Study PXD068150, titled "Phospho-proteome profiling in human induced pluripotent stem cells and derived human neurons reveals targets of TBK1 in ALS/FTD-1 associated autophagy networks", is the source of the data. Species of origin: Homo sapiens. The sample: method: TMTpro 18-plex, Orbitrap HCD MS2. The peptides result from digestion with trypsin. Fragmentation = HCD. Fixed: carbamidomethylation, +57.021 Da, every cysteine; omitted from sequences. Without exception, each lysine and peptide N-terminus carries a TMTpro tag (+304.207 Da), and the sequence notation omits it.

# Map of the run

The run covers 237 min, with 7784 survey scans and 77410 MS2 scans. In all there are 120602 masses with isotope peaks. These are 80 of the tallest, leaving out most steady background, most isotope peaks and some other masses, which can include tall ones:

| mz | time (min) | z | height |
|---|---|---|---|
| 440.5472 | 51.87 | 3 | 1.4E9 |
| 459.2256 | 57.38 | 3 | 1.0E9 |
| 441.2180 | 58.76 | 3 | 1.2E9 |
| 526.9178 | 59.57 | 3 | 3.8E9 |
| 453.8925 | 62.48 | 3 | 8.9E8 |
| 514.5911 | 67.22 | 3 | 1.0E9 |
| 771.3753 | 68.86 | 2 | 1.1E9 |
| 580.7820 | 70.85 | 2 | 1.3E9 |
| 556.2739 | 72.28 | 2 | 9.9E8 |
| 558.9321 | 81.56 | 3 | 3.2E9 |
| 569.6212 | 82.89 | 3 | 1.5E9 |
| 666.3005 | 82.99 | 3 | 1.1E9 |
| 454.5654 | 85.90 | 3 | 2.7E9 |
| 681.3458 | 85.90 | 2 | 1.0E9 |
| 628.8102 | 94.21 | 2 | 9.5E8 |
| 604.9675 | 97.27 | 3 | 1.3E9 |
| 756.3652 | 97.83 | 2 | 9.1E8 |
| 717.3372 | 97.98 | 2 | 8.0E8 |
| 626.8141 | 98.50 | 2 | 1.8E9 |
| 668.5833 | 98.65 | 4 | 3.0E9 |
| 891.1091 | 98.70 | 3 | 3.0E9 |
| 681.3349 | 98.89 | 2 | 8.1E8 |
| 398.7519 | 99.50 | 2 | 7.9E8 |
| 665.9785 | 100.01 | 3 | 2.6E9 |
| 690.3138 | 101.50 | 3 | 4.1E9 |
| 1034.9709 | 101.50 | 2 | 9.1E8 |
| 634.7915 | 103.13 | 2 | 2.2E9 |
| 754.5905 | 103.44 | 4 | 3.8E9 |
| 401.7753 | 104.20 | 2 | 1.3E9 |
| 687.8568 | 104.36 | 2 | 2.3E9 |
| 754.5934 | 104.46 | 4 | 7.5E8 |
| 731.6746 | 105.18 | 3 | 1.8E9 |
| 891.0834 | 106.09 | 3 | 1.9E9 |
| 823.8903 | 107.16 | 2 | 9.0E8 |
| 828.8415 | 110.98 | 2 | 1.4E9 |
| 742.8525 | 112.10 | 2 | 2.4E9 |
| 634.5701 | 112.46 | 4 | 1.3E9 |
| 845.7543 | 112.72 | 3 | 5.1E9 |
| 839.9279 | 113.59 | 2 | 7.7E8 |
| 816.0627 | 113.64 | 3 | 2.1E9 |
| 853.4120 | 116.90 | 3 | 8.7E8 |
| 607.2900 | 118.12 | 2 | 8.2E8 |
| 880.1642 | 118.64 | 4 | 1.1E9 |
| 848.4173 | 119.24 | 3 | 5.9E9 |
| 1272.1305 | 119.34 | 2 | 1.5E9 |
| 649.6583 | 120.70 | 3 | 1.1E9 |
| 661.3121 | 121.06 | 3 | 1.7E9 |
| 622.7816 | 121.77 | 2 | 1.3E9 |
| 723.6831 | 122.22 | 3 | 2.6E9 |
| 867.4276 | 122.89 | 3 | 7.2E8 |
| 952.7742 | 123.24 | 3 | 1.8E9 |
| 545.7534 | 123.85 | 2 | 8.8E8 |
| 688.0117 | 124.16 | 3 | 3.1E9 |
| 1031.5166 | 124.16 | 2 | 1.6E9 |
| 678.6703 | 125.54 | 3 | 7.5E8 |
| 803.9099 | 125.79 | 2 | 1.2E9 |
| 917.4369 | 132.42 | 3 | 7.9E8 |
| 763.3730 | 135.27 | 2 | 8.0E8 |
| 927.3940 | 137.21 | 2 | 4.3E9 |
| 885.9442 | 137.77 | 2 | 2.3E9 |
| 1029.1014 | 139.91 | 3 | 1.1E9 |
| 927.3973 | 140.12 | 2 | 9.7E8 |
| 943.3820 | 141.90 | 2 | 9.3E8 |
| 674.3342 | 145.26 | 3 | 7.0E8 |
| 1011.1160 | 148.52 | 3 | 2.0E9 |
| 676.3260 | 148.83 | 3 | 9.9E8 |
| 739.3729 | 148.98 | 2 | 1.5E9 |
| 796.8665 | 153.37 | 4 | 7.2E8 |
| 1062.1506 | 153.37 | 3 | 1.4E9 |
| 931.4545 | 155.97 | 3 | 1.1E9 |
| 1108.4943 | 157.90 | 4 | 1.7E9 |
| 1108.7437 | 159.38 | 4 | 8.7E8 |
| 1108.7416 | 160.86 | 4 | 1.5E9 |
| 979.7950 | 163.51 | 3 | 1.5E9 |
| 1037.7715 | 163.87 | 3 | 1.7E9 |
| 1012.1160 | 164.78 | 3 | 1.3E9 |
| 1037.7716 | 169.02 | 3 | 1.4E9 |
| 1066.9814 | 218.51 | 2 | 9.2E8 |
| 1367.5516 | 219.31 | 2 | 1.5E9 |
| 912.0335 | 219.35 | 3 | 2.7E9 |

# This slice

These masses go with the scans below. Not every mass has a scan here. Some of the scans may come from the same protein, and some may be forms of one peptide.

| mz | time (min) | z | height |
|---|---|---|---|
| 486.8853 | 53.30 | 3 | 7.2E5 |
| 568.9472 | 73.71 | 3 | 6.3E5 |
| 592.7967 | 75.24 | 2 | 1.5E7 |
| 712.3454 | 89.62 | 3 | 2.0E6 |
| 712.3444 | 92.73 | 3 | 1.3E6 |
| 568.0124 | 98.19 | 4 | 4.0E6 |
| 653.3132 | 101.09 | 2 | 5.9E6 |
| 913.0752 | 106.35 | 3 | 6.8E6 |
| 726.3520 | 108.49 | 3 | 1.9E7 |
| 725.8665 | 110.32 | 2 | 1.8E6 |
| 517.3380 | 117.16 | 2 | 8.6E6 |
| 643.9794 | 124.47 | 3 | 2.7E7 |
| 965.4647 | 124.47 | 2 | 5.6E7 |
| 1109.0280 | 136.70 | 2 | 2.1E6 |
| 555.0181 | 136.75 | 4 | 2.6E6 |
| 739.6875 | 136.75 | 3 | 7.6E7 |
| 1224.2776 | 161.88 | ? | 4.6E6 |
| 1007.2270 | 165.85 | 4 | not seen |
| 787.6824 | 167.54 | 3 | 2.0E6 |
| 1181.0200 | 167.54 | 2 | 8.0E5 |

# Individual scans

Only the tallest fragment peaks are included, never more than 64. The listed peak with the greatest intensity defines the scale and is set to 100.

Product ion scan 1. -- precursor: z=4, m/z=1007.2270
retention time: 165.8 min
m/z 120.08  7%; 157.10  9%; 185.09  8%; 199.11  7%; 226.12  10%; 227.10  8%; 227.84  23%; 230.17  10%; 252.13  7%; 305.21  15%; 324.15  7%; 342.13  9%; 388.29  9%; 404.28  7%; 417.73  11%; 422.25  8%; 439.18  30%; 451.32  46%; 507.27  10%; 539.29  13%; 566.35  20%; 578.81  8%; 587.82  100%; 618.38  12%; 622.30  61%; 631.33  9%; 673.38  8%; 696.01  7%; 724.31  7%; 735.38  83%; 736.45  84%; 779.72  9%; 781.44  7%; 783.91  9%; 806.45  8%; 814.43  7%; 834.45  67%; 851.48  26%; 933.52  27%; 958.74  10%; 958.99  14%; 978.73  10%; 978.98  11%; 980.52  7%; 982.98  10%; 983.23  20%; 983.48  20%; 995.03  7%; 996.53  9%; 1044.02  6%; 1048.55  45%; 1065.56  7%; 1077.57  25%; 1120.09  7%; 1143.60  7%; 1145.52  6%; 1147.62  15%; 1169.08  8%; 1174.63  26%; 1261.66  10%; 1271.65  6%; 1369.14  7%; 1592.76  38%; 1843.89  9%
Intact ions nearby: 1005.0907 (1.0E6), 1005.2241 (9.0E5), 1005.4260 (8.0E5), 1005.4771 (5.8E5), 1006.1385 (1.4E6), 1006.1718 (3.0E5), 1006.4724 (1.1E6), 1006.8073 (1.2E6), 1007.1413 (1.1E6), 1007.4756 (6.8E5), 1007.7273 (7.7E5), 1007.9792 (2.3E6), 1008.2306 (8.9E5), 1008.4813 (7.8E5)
Peaks accounted for: 157.10 is internal SP-CO, 185.09 is internal SP, 199.11 is internal PE-CO, 227.10 is internal PE, 305.21 is cleaved tag, 324.15 is internal PPE, 342.13 is internal EDP, 451.32 is y1, 507.27 is b2, 566.35 is y2, 578.81 is y8-NH3++, 622.30 is b3, 735.38 is b4, 736.45 is y4, 806.45 is a5, 834.45 is b5, 933.52 is b6, 1048.55 is b7, 1147.62 is b8, 1592.76 is b12, 1843.89 is b15-H3PO4
Call: SDDLVVDVSNEDPAT[Phospho]PRVSPAHS[Phospho]PPENGLDK (confidence 40%) / SDDLVVDVSNEDPATPRVS[Phospho]PAHS[Phospho]PPENGLDK (confidence 25%) / SDDLVVDVSNEDPAT[Phospho]PRVS[Phospho]PAHSPPENGLDK (confidence 20%)

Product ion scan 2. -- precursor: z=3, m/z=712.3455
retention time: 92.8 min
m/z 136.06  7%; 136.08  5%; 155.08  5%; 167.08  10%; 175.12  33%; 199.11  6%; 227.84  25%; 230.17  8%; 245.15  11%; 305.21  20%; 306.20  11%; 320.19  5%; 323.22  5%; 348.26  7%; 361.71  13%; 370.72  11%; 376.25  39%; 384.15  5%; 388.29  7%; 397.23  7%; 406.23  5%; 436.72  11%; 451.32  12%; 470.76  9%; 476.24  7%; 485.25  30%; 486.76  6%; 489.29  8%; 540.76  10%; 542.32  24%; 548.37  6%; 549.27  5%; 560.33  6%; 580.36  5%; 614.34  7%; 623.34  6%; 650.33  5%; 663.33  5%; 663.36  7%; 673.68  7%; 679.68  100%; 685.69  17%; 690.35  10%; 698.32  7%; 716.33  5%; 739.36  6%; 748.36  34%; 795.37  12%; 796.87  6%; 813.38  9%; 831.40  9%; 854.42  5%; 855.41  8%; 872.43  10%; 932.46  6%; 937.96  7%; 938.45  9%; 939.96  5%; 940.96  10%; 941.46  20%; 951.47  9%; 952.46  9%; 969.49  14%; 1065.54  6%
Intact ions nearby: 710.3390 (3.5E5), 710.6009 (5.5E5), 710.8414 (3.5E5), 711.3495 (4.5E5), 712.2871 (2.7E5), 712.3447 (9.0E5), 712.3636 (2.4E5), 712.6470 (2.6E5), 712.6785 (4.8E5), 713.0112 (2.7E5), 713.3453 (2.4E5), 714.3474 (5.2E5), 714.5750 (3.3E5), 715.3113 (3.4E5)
Peaks accounted for: 155.08 is internal PG, 175.12 is y1, 199.11 is internal PT, 245.15 is y4++, 305.21 is cleaved tag, 348.26 is a1, 376.25 is b1, 384.15 is internal PGGGD, 436.72 is y9++, 476.24 is y10-H2O++, 485.25 is y10++, 489.29 is y4, 540.76 is y11-NH3++, 542.32 is b3-H3PO4, 549.27 is y11++, 679.68 is precursor-H3PO4+++, 739.36 is y15-H2O++, 748.36 is y15++, 831.40 is y17-H3PO4++, 854.42 is y9-H2O, 855.41 is y9-NH3, 872.43 is y9, 951.47 is y10-H2O, 952.46 is y10-NH3, 969.49 is y10
Call: APS[Phospho]PTAEQPPGGGDSARR (confidence 85%) / APSPT[Phospho]AEQPPGGGDSARR (confidence 5%)

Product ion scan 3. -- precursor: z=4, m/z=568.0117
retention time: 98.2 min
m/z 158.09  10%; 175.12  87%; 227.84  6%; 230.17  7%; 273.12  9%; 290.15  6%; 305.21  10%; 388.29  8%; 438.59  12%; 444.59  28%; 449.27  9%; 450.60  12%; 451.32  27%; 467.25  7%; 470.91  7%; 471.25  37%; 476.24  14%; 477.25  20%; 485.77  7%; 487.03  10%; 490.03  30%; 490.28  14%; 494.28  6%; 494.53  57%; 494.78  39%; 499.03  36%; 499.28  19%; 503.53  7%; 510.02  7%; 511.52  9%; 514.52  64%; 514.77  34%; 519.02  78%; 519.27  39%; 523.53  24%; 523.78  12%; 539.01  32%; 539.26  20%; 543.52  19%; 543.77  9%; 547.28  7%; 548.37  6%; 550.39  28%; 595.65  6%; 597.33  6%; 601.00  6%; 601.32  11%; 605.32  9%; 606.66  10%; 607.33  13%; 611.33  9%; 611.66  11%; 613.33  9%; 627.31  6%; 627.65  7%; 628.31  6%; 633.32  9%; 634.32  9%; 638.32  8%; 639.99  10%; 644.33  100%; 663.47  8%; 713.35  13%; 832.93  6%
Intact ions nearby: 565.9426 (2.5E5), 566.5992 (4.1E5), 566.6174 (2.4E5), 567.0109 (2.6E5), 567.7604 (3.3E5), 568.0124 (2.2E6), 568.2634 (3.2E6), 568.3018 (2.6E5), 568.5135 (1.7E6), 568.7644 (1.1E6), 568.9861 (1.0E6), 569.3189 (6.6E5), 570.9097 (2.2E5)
Peaks accounted for: 158.09 is y1-NH3, 175.12 is y1, 273.12 is y2-NH3, 290.15 is y2, 305.21 is cleaved tag, 449.27 is b2, 476.24 is y4, 543.52 is precursor-H3PO4++++, 543.77 is precursor-H3PO4++++ iso1, 547.28 is y5, 605.32 is b4-H3PO4, 627.31 is y6-NH3, 644.33 is y6, 713.35 is y7-H3PO4
Call: GSSS[Phospho]RS[Phospho]KS[Phospho]PASVDR (confidence 40%) / GSS[Phospho]SRS[Phospho]KS[Phospho]PASVDR (confidence 35%) / GSS[Phospho]S[Phospho]RSKS[Phospho]PASVDR (confidence 10%)

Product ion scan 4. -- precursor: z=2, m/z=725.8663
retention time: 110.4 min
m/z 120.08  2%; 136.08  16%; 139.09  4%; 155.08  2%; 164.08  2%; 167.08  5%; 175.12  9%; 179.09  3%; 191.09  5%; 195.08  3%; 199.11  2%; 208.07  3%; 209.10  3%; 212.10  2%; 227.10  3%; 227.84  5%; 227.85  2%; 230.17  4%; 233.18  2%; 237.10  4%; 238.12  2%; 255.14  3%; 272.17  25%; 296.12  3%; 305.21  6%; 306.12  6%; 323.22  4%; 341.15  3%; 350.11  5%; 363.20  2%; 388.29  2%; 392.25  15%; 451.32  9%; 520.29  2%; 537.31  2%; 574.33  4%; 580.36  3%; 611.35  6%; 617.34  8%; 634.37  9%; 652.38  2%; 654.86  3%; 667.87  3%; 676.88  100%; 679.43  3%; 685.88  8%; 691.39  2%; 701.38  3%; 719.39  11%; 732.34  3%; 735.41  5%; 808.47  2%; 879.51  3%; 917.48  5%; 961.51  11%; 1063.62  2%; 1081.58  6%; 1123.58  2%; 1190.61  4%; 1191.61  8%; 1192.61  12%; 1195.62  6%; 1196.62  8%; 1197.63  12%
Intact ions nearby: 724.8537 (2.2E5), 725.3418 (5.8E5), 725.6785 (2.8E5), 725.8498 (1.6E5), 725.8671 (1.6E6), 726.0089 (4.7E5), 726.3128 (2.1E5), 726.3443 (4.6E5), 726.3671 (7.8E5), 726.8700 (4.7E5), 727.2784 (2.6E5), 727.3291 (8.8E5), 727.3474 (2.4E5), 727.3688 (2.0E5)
Peaks accounted for: 175.12 is y1, 199.11 is internal TP, 227.10 is internal PE, 255.14 is y2-NH3, 272.17 is y2, 305.21 is cleaved tag, 392.25 is b1, 537.31 is y5-H3PO4, 634.37 is y6-H3PO4, 676.88 is precursor-H3PO4++, 691.39 is a4, 701.38 is b4-H2O, 719.39 is b4, 732.34 is y6, 735.41 is y7-H3PO4, 961.51 is y9-H3PO4, 1081.58 is b8-H3PO4
Call: SPETPPVS[Phospho]PR (confidence 99%)

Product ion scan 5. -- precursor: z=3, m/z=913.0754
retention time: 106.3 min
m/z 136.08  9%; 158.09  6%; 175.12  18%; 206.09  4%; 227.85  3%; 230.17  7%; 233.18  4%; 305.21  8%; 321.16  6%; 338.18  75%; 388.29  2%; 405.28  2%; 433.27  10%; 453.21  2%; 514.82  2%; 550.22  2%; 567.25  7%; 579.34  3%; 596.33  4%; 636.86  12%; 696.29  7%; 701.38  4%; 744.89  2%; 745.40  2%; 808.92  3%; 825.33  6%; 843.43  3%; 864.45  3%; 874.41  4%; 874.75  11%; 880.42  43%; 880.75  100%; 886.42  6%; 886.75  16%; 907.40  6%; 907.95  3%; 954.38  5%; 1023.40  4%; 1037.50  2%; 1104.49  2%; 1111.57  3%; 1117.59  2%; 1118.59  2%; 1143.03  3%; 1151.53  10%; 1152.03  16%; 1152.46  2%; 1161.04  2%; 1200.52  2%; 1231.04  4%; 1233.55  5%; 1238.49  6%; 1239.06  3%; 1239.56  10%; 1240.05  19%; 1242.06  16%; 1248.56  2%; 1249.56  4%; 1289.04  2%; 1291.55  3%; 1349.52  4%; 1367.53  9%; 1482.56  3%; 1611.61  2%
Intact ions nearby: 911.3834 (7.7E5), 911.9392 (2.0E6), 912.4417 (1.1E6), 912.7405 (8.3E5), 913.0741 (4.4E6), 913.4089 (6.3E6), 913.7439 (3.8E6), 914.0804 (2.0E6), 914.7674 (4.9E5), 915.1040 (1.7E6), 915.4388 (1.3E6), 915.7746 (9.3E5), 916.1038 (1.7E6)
Peaks accounted for: 136.08 is imm(Y), 158.09 is y1-NH3, 175.12 is y1, 305.21 is cleaved tag, 321.16 is y2-NH3, 338.18 is y2, 405.28 is a1, 433.27 is b1, 453.21 is y3, 514.82 is b3++, 550.22 is y4-NH3, 567.25 is y4, 579.34 is b4++, 596.33 is b2, 636.86 is b5++, 696.29 is y5, 701.38 is b6++, 744.89 is b7++, 745.40 is b7++ iso1, 808.92 is b8++, 825.33 is y6, 843.43 is b9-H3PO4++, 880.42 is precursor-H3PO4+++, 880.75 is precursor-H3PO4+++ iso1, 907.40 is precursor-NH3+++, 907.95 is b10-H3PO4++, 954.38 is y7, 1023.40 is y8-H3PO4, 1151.53 is b14-H3PO4++, 1152.03 is b14-H3PO4++ iso1, 1200.52 is b14++, 1238.49 is y10-H3PO4, 1367.53 is y11-H3PO4, 1482.56 is y12-H3PO4, 1611.61 is y13-H3PO4
Call: QYKEDESQS[Phospho]EEENDYR (confidence 99%)

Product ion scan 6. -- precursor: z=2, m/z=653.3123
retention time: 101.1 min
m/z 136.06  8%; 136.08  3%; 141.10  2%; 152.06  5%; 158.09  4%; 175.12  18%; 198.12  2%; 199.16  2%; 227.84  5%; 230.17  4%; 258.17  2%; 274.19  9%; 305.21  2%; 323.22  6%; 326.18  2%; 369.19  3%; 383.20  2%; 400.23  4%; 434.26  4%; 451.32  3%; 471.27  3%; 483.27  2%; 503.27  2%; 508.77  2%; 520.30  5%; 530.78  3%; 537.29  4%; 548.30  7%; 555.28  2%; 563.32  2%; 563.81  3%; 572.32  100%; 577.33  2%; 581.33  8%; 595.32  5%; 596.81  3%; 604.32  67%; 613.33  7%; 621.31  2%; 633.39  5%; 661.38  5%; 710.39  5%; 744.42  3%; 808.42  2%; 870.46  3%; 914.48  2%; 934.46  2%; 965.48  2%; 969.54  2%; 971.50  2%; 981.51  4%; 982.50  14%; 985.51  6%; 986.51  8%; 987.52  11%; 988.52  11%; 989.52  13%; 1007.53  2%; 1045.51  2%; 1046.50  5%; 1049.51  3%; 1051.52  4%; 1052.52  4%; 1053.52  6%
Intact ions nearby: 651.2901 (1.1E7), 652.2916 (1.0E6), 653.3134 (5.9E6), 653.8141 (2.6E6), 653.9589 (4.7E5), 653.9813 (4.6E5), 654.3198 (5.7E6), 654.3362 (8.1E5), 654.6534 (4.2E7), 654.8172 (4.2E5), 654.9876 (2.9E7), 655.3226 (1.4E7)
Peaks accounted for: 158.09 is y1-NH3, 175.12 is y1, 274.19 is y2, 305.21 is cleaved tag, 400.23 is y4-H3PO4, 434.26 is b1, 520.30 is a2, 548.30 is b2, 604.32 is precursor-H3PO4++, 621.31 is precursor-CH4SO++, 633.39 is a3, 661.38 is b3, 744.42 is b4-CH4SO, 808.42 is b4, 934.46 is b6-H3PO4
Call: ENLM[Oxidation]GS[Phospho]VR (confidence 80%)

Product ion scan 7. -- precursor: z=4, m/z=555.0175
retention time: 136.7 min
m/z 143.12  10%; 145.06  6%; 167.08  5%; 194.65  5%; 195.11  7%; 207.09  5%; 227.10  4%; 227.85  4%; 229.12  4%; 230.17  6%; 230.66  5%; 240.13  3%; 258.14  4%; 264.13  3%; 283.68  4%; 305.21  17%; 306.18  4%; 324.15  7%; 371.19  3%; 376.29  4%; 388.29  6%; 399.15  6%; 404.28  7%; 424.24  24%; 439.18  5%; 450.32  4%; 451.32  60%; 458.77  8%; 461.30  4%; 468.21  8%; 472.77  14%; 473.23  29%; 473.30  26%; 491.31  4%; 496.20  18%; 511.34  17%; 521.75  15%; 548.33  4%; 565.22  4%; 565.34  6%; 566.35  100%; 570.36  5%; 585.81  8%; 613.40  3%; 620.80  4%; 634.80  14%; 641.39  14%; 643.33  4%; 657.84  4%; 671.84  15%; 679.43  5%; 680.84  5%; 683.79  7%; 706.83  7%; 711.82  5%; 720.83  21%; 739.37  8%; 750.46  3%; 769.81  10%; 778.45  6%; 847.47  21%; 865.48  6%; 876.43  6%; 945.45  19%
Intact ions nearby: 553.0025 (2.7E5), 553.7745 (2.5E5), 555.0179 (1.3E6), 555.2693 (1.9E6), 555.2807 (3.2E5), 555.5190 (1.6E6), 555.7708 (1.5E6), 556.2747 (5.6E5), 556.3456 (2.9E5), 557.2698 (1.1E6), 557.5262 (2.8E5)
Peaks accounted for: 195.11 is internal PP, 227.10 is internal PE, 229.12 is internal LD, 283.68 is y2++, 305.21 is cleaved tag, 324.15 is internal PPE, 376.29 is a1, 399.15 is internal PEN[Deamidated]G, 404.28 is b1, 439.18 is internal PPEN[Deamidated], 451.32 is y1, 473.23 is b6-H3PO4++, 473.30 is b2-H3PO4, 496.20 is internal PPEN[Deamidated]G, 521.75 is b7-H3PO4++, 548.33 is y2-H2O, 566.35 is y2, 570.36 is b3-H3PO4, 634.80 is b9-H3PO4++, 641.39 is b4-H3PO4, 679.43 is y3, 683.79 is b9++, 720.83 is b11-H3PO4++, 739.37 is b4, 769.81 is b11++, 778.45 is b5-H3PO4, 876.43 is b5, 945.45 is b6-H3PO4
Call: VS[Phospho]PAHS[Phospho]PPEN[Deamidated]GLDK (confidence 90%)

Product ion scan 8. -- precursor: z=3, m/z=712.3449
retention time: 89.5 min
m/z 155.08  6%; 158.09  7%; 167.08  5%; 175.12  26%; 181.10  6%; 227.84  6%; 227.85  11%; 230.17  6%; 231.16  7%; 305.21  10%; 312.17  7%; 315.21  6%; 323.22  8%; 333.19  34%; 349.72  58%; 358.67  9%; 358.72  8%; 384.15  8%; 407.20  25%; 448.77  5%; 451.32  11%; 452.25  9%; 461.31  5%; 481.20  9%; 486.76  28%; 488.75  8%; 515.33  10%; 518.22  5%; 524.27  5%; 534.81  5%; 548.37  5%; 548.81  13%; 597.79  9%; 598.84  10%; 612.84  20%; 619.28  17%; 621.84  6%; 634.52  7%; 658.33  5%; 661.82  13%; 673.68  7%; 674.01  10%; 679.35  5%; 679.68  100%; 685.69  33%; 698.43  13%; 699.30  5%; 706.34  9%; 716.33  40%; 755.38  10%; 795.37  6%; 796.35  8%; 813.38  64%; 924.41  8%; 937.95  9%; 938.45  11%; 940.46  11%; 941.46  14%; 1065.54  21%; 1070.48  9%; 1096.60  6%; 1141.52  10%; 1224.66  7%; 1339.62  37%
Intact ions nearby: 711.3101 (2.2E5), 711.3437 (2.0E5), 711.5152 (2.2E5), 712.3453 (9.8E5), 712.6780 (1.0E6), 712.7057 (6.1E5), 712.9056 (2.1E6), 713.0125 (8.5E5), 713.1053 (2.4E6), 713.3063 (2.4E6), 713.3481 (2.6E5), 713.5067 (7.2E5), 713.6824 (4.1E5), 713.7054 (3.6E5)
Peaks accounted for: 155.08 is internal PG, 158.09 is y1-NH3, 175.12 is y1, 231.16 is b1++, 305.21 is cleaved tag, 315.21 is b3++, 333.19 is y3, 349.72 is b4-H3PO4++, 358.67 is y8++, 384.15 is internal PGGGD, 407.20 is y9++, 448.77 is b6-H3PO4++, 461.31 is b1, 481.20 is internal PPGGGD, 488.75 is b6-H2O++, 515.33 is b2-NH3, 524.27 is b7-H2O++, 548.81 is b8-H3PO4++, 597.79 is b8++, 612.84 is b9-H3PO4++, 619.28 is y7, 661.82 is b9++, 679.68 is precursor-H3PO4+++, 698.43 is b4-H3PO4, 699.30 is y8-NH3, 706.34 is precursor-H2O+++, 716.33 is y8, 795.37 is y9-H2O, 796.35 is y9-NH3, 813.38 is y9, 924.41 is y10-NH3, 1065.54 is b7, 1070.48 is y11, 1096.60 is b8-H3PO4, 1141.52 is y12, 1224.66 is b9-H3PO4, 1339.62 is y14
Call: RAPS[Phospho]PTAEQPPGGGDSAR (confidence 99%)

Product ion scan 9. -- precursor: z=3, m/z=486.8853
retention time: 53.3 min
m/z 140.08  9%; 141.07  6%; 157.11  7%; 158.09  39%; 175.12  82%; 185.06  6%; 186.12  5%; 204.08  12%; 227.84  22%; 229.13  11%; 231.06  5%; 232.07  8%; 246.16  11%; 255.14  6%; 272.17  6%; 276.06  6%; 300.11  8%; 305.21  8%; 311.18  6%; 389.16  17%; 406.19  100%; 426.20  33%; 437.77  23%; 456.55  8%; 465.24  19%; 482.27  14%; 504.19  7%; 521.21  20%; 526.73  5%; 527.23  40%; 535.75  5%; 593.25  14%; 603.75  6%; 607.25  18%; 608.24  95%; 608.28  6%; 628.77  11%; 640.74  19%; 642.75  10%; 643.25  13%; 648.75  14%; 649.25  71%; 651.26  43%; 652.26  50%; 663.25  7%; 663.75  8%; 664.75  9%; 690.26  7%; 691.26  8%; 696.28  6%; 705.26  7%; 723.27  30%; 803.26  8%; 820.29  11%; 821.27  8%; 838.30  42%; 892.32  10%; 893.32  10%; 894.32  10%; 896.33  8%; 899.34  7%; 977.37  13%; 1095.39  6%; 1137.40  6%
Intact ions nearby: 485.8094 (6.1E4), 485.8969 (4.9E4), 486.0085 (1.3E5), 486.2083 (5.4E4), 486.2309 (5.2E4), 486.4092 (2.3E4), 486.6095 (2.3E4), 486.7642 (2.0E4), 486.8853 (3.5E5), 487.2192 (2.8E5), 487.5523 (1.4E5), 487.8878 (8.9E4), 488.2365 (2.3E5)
Peaks accounted for: 157.11 is y1-H2O, 158.09 is y1-NH3, 175.12 is y1, 204.08 is internal CA-CO, 229.13 is y2-NH3, 231.06 is internal DD, 232.07 is internal CA, 246.16 is y2, 276.06 is internal DC, 305.21 is cleaved tag, 311.18 is b2++, 389.16 is y3-NH3, 406.19 is y3, 426.20 is b4++, 465.24 is b1, 504.19 is y4-NH3, 521.21 is y4, 527.23 is b6++, 607.25 is b7++, 608.24 is y5, 705.26 is y6-H2O, 723.27 is y6, 820.29 is y7-H2O, 821.27 is y7-NH3, 838.30 is y7, 977.37 is y8-NH3
Call: CRDDSDCAR (confidence 99%)

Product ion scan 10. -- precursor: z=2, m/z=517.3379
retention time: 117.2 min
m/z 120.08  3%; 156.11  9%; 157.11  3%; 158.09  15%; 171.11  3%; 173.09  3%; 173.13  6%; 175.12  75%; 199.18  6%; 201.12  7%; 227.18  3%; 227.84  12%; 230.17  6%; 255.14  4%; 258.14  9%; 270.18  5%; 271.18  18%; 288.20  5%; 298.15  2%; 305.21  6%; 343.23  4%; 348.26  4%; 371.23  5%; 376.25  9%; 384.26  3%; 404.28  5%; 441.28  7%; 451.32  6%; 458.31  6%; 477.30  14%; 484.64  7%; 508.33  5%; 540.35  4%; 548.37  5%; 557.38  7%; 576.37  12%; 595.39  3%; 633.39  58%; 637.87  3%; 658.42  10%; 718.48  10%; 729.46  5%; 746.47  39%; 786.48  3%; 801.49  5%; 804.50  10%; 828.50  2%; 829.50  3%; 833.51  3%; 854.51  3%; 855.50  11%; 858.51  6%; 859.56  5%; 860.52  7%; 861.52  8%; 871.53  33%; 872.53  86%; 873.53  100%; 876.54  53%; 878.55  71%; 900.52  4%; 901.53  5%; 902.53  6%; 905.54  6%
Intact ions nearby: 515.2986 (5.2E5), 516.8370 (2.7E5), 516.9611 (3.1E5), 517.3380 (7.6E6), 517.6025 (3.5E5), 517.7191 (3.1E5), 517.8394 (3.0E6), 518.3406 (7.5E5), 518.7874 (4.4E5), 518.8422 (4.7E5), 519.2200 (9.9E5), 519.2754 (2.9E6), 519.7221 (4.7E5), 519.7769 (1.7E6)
Peaks accounted for: 157.11 is y1-H2O, 158.09 is y1-NH3, 175.12 is y1, 258.14 is internal TVG, 270.18 is internal VGL, 271.18 is y2-NH3, 288.20 is y2, 305.21 is cleaved tag, 348.26 is a1, 371.23 is internal TVGL, 376.25 is b1, 384.26 is y3-NH3, 441.28 is y4-NH3, 458.31 is y4, 477.30 is b2, 508.33 is precursor-H2O++, 540.35 is y5-NH3, 548.37 is a3, 557.38 is y5, 576.37 is b3, 633.39 is b4, 658.42 is y6, 718.48 is a5, 746.47 is b5, 859.56 is b6
Call: ATVGLIR (confidence 99%)

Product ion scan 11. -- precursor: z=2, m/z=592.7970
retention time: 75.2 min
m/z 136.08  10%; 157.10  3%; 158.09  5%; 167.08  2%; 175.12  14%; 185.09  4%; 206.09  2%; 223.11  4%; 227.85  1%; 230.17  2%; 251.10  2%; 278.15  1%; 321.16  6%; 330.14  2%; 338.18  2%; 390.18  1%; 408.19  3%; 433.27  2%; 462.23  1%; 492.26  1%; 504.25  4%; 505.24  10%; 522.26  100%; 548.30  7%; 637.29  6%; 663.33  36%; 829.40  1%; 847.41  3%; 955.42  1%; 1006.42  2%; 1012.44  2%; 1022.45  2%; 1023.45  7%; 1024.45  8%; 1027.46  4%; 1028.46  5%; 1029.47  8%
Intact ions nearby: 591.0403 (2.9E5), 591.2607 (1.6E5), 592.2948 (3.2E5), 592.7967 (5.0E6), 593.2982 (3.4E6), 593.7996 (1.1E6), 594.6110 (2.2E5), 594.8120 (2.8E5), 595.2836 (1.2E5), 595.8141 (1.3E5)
Peaks accounted for: 136.08 is imm(Y), 157.10 is internal PS-CO, 158.09 is y1-NH3, 167.08 is internal PS-H2O, 175.12 is y1, 185.09 is internal PS, 223.11 is internal SY-CO, 251.10 is internal SY, 321.16 is y2-NH3, 338.18 is y2, 408.19 is y3-NH3, 433.27 is b1, 504.25 is y4-H2O, 505.24 is y4-NH3, 522.26 is y4, 548.30 is b2, 637.29 is y5, 663.33 is b3, 829.40 is b5-H2O, 847.41 is b5
Call: QDDPSYR (confidence 99%)

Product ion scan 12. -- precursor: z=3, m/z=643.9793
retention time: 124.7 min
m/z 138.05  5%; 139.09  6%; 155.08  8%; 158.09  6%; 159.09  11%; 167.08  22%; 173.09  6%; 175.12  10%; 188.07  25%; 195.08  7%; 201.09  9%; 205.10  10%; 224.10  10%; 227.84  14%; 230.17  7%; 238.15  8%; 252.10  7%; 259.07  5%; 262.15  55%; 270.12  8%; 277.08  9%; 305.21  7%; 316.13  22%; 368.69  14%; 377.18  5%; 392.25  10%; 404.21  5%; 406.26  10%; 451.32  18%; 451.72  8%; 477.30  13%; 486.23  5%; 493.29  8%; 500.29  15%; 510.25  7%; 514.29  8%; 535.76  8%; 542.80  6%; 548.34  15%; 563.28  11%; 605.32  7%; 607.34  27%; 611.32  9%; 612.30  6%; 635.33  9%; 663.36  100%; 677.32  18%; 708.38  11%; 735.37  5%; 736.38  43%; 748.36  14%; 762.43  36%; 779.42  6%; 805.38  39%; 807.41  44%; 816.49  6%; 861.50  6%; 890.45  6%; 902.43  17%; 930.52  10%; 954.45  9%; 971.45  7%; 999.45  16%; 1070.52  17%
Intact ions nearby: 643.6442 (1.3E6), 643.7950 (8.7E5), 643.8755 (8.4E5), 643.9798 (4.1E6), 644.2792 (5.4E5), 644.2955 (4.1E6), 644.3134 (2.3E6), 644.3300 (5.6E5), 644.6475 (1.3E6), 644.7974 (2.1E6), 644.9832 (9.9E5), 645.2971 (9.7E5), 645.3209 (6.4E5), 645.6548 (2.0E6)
Peaks accounted for: 155.08 is internal PG, 158.09 is y1-NH3, 175.12 is y1, 262.15 is y2, 305.21 is cleaved tag, 377.18 is y3, 406.26 is b1, 451.72 is y9++, 477.30 is b2, 486.23 is y10-H3PO4++, 535.76 is y11-H3PO4++, 548.34 is b3, 563.28 is y5, 611.32 is precursor-H3PO4+++, 663.36 is b4, 677.32 is y6, 748.36 is y7, 762.43 is b5, 805.38 is y8, 861.50 is b6, 902.43 is y9, 930.52 is b7-H3PO4, 971.45 is y10-H3PO4, 1070.52 is y11-H3PO4
Call: TAADVVS[Phospho]PGANSVDSR (confidence 99%)

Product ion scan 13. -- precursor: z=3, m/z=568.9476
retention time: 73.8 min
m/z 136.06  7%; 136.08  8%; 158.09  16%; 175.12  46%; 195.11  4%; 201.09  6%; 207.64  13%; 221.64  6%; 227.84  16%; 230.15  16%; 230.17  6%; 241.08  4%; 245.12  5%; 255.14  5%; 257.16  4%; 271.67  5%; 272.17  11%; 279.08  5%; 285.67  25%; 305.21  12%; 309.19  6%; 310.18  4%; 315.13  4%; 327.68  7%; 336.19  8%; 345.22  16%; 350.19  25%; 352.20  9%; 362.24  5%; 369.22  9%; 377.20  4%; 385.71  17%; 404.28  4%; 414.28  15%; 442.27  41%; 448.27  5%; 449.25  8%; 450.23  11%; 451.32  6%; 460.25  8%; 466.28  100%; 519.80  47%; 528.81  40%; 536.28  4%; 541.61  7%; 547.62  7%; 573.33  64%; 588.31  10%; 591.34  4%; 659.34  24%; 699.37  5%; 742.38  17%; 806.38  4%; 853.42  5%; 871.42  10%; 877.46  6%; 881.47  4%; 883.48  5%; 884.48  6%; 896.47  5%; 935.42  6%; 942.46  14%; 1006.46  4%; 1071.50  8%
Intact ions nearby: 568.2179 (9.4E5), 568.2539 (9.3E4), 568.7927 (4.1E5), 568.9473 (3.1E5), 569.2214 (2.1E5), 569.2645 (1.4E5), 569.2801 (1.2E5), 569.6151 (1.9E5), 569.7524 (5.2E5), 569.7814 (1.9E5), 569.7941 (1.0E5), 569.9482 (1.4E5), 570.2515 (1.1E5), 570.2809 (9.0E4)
Peaks accounted for: 158.09 is y1-NH3, 175.12 is y1, 221.64 is b1++, 257.16 is y2-NH3, 285.67 is b2++, 305.21 is cleaved tag, 315.13 is internal AQN[Deamidated], 345.22 is y3, 350.19 is b3++, 377.20 is b4-NH3++, 385.71 is b4++, 414.28 is a1, 442.27 is b1, 450.23 is b5++, 460.25 is y4, 547.62 is precursor-CH4SO+++, 588.31 is y5, 659.34 is y6, 699.37 is b3, 742.38 is y7-CH4SO, 806.38 is y7, 871.42 is y8-CH4SO, 935.42 is y8, 942.46 is y9-CH4SO, 1006.46 is y9, 1071.50 is y10-CH4SO
Call: HQEAEM[Oxidation]AQN[Deamidated]AVR (confidence 98%)

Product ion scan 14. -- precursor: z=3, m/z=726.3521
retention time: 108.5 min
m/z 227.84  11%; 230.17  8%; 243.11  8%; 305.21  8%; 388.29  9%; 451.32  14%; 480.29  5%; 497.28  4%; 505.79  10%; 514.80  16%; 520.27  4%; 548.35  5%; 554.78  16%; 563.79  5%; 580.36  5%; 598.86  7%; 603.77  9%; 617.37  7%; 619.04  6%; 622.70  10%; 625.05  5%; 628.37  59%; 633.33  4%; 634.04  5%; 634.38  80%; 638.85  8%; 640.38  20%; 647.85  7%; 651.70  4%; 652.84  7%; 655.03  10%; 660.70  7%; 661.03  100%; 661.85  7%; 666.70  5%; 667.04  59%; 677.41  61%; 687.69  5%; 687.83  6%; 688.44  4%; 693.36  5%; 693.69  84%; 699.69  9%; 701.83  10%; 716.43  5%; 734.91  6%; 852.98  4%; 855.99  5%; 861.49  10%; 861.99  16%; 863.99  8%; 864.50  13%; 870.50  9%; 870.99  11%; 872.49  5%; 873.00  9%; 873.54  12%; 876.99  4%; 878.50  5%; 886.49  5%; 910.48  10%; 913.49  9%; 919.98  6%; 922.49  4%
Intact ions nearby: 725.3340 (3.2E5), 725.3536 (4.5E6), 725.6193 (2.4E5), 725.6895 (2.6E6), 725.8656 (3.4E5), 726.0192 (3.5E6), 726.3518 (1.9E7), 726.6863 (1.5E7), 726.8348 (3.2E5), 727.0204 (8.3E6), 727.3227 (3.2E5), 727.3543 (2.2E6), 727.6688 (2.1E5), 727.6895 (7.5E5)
Peaks accounted for: 305.21 is cleaved tag, 451.32 is y1, 520.27 is b6-H3PO4++, 548.35 is b2, 580.36 is y2, 603.77 is b7-H3PO4++, 617.37 is b3-H3PO4, 633.33 is y8-H3PO4++, 677.41 is y3, 693.69 is precursor-H3PO4+++, 701.83 is b9-H3PO4++, 716.43 is b4-H3PO4, 873.54 is y5
Call: SRS[Phospho]VS[Phospho]RS[Phospho]PVPEK (confidence 80%) / S[Phospho]RSVS[Phospho]RS[Phospho]PVPEK (confidence 20%)

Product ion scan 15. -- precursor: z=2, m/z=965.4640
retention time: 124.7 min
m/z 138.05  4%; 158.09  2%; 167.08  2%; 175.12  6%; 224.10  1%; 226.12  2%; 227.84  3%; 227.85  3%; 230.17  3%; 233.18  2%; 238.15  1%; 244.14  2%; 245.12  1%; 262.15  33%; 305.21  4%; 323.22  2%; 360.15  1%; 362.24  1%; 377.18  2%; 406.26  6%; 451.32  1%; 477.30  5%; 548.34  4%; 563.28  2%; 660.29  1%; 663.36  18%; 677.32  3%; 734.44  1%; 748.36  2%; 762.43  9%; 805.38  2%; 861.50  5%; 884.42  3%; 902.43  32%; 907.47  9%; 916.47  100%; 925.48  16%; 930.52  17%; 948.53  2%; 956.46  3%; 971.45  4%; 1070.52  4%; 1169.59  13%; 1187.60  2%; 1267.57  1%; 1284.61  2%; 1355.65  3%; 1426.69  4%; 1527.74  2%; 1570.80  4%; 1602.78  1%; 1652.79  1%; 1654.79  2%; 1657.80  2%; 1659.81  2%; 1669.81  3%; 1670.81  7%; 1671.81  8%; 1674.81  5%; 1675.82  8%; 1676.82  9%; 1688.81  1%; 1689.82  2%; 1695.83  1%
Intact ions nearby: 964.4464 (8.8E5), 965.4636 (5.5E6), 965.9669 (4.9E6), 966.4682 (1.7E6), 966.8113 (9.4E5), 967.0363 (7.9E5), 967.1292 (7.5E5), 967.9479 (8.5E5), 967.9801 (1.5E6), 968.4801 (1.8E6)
Same neutral mass as scan 12, in a different charge state and at about the same time. Recurring here: scan 12's y1, y2, y3, y5, y6, y7, y8 and y9.
Peaks accounted for: 158.09 is y1-NH3, 175.12 is y1, 226.12 is internal PGA, 244.14 is y2-H2O, 245.12 is y2-NH3, 262.15 is y2, 305.21 is cleaved tag, 360.15 is y3-NH3, 377.18 is y3, 406.26 is b1, 477.30 is b2, 548.34 is b3, 563.28 is y5, 660.29 is y6-NH3, 663.36 is b4, 677.32 is y6, 734.44 is a5, 748.36 is y7, 762.43 is b5, 805.38 is y8, 861.50 is b6, 884.42 is y9-H2O, 902.43 is y9, 916.47 is precursor-H3PO4++, 930.52 is b7-H3PO4, 956.46 is precursor-H2O++, 971.45 is y10-H3PO4, 1070.52 is y11-H3PO4, 1169.59 is y12-H3PO4, 1267.57 is y12, 1284.61 is y13-H3PO4, 1355.65 is y14-H3PO4, 1426.69 is y15-H3PO4, 1570.80 is b14-H3PO4
Call: TAADVVS[Phospho]PGANSVDSR (confidence 99%)

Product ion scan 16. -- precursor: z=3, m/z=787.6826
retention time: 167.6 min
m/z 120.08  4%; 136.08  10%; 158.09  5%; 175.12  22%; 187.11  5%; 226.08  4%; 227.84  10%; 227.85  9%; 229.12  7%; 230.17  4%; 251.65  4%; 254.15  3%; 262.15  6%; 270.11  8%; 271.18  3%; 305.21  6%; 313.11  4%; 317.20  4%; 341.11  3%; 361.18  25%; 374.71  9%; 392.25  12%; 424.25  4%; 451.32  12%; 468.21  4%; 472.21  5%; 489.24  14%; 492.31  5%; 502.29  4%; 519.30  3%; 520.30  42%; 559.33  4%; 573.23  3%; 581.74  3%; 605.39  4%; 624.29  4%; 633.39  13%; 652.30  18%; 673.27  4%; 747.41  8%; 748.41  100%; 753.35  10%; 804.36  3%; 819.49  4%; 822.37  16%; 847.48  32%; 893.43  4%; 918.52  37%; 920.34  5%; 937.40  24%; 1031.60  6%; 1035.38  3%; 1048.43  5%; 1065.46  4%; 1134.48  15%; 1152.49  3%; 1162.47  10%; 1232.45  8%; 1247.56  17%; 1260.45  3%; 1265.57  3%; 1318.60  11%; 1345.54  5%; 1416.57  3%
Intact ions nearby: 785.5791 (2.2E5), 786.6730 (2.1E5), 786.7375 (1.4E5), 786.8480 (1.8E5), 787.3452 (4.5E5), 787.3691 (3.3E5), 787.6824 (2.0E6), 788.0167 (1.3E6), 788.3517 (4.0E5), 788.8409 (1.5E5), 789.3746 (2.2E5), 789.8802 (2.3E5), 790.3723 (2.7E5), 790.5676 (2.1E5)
Peaks accounted for: 136.08 is imm(Y), 158.09 is y1-NH3, 175.12 is y1, 229.12 is internal ID, 305.21 is cleaved tag, 361.18 is y3, 392.25 is b1, 472.21 is y4-NH3, 489.24 is y4, 492.31 is a2, 502.29 is b2-H2O, 520.30 is b2, 605.39 is a3, 633.39 is b3, 652.30 is y5, 673.27 is y11-H3PO4++, 748.41 is b4, 753.35 is y6, 819.49 is a5, 822.37 is y7-H3PO4, 847.48 is b5, 918.52 is b6, 920.34 is y7, 937.40 is y8-H3PO4, 1031.60 is b7, 1035.38 is y8, 1065.46 is y9-H3PO4, 1232.45 is y10-H3PO4, 1345.54 is y11-H3PO4, 1416.57 is y12-H3PO4
Call: SQIDVALS[Phospho]QDS[Phospho]TYQGER (confidence 98%)

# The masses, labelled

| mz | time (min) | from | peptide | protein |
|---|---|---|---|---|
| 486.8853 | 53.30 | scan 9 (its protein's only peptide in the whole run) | CRDDSDCAR | ADAM10 (rests on one peptide) |
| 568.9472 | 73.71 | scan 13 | HQEAEM[Oxidation]AQN[Deamidated]AVR | CTNNB1 |
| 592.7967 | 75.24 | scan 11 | QDDPSYR | CTNNB1 |
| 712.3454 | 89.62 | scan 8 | RAPS[Phospho]PTAEQPPGGGDSAR | NAB2 |
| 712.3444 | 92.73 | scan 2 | APS[Phospho]PTAEQPPGGGDSARR (site uncertain) | NAB2 |
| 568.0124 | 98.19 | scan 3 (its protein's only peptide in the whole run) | GSSS[Phospho]RS[Phospho]KS[Phospho]PASVDR (site uncertain) | SRSF5 (rests on one peptide) |
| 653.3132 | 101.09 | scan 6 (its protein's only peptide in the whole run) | ENLM[Oxidation]GS[Phospho]VR (uncertain) | GOSR1, if the peptide is right (rests on one peptide) |
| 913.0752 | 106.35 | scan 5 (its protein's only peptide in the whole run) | QYKEDESQS[Phospho]EEENDYR | CEP70 (rests on one peptide) |
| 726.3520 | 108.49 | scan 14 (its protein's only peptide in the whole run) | SRS[Phospho]VS[Phospho]RS[Phospho]PVPEK (site uncertain) | SRSF5 (rests on one peptide) |
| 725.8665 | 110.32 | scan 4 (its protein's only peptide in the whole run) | SPETPPVS[Phospho]PR | IGSF9 (rests on one peptide) |
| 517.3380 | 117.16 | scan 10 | ATVGLIR | CTNNB1 |
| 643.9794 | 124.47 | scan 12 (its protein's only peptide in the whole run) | TAADVVS[Phospho]PGANSVDSR | OTUD4 (rests on one peptide) |
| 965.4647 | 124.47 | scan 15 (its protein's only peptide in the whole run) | TAADVVS[Phospho]PGANSVDSR | OTUD4 (rests on one peptide) |
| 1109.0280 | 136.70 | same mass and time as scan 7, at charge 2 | VS[Phospho]PAHS[Phospho]PPEN[Deamidated]GLDK | TLE3 |
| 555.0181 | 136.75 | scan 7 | VS[Phospho]PAHS[Phospho]PPEN[Deamidated]GLDK | TLE3 |
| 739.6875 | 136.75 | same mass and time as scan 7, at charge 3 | VS[Phospho]PAHS[Phospho]PPEN[Deamidated]GLDK | TLE3 |
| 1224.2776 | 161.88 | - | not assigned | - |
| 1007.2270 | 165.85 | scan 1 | SDDLVVDVSNEDPAT[Phospho]PRVSPAHS[Phospho]PPENGLDK (site uncertain) | TLE3 |
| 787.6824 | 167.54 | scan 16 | SQIDVALS[Phospho]QDS[Phospho]TYQGER | UPF1 |
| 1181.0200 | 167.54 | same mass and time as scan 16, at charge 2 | SQIDVALS[Phospho]QDS[Phospho]TYQGER | UPF1 |

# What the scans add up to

- Scans 1 and 7: 2 peptides of Transducin-like enhancer protein 3 (TLE3, Q04726). These scans cover residues 245-275 of its 772 residues.
- Scans 2 and 8: 2 peptides of NGFI-A-binding protein 2 (NAB2, Q15742). These scans cover residues 3-21 of its 525 residues.
- Scans 3 and 14: 2 peptides of Serine/arginine-rich splicing factor 5 (SRSF5, Q13243). These scans cover residues 227-238 and 243-256 of its 272 residues.
- Scans 10, 11 and 13: 3 peptides of Catenin beta-1 (CTNNB1, P35222). These scans cover residues 475-486, 509-515 and 711-717 of its 781 residues.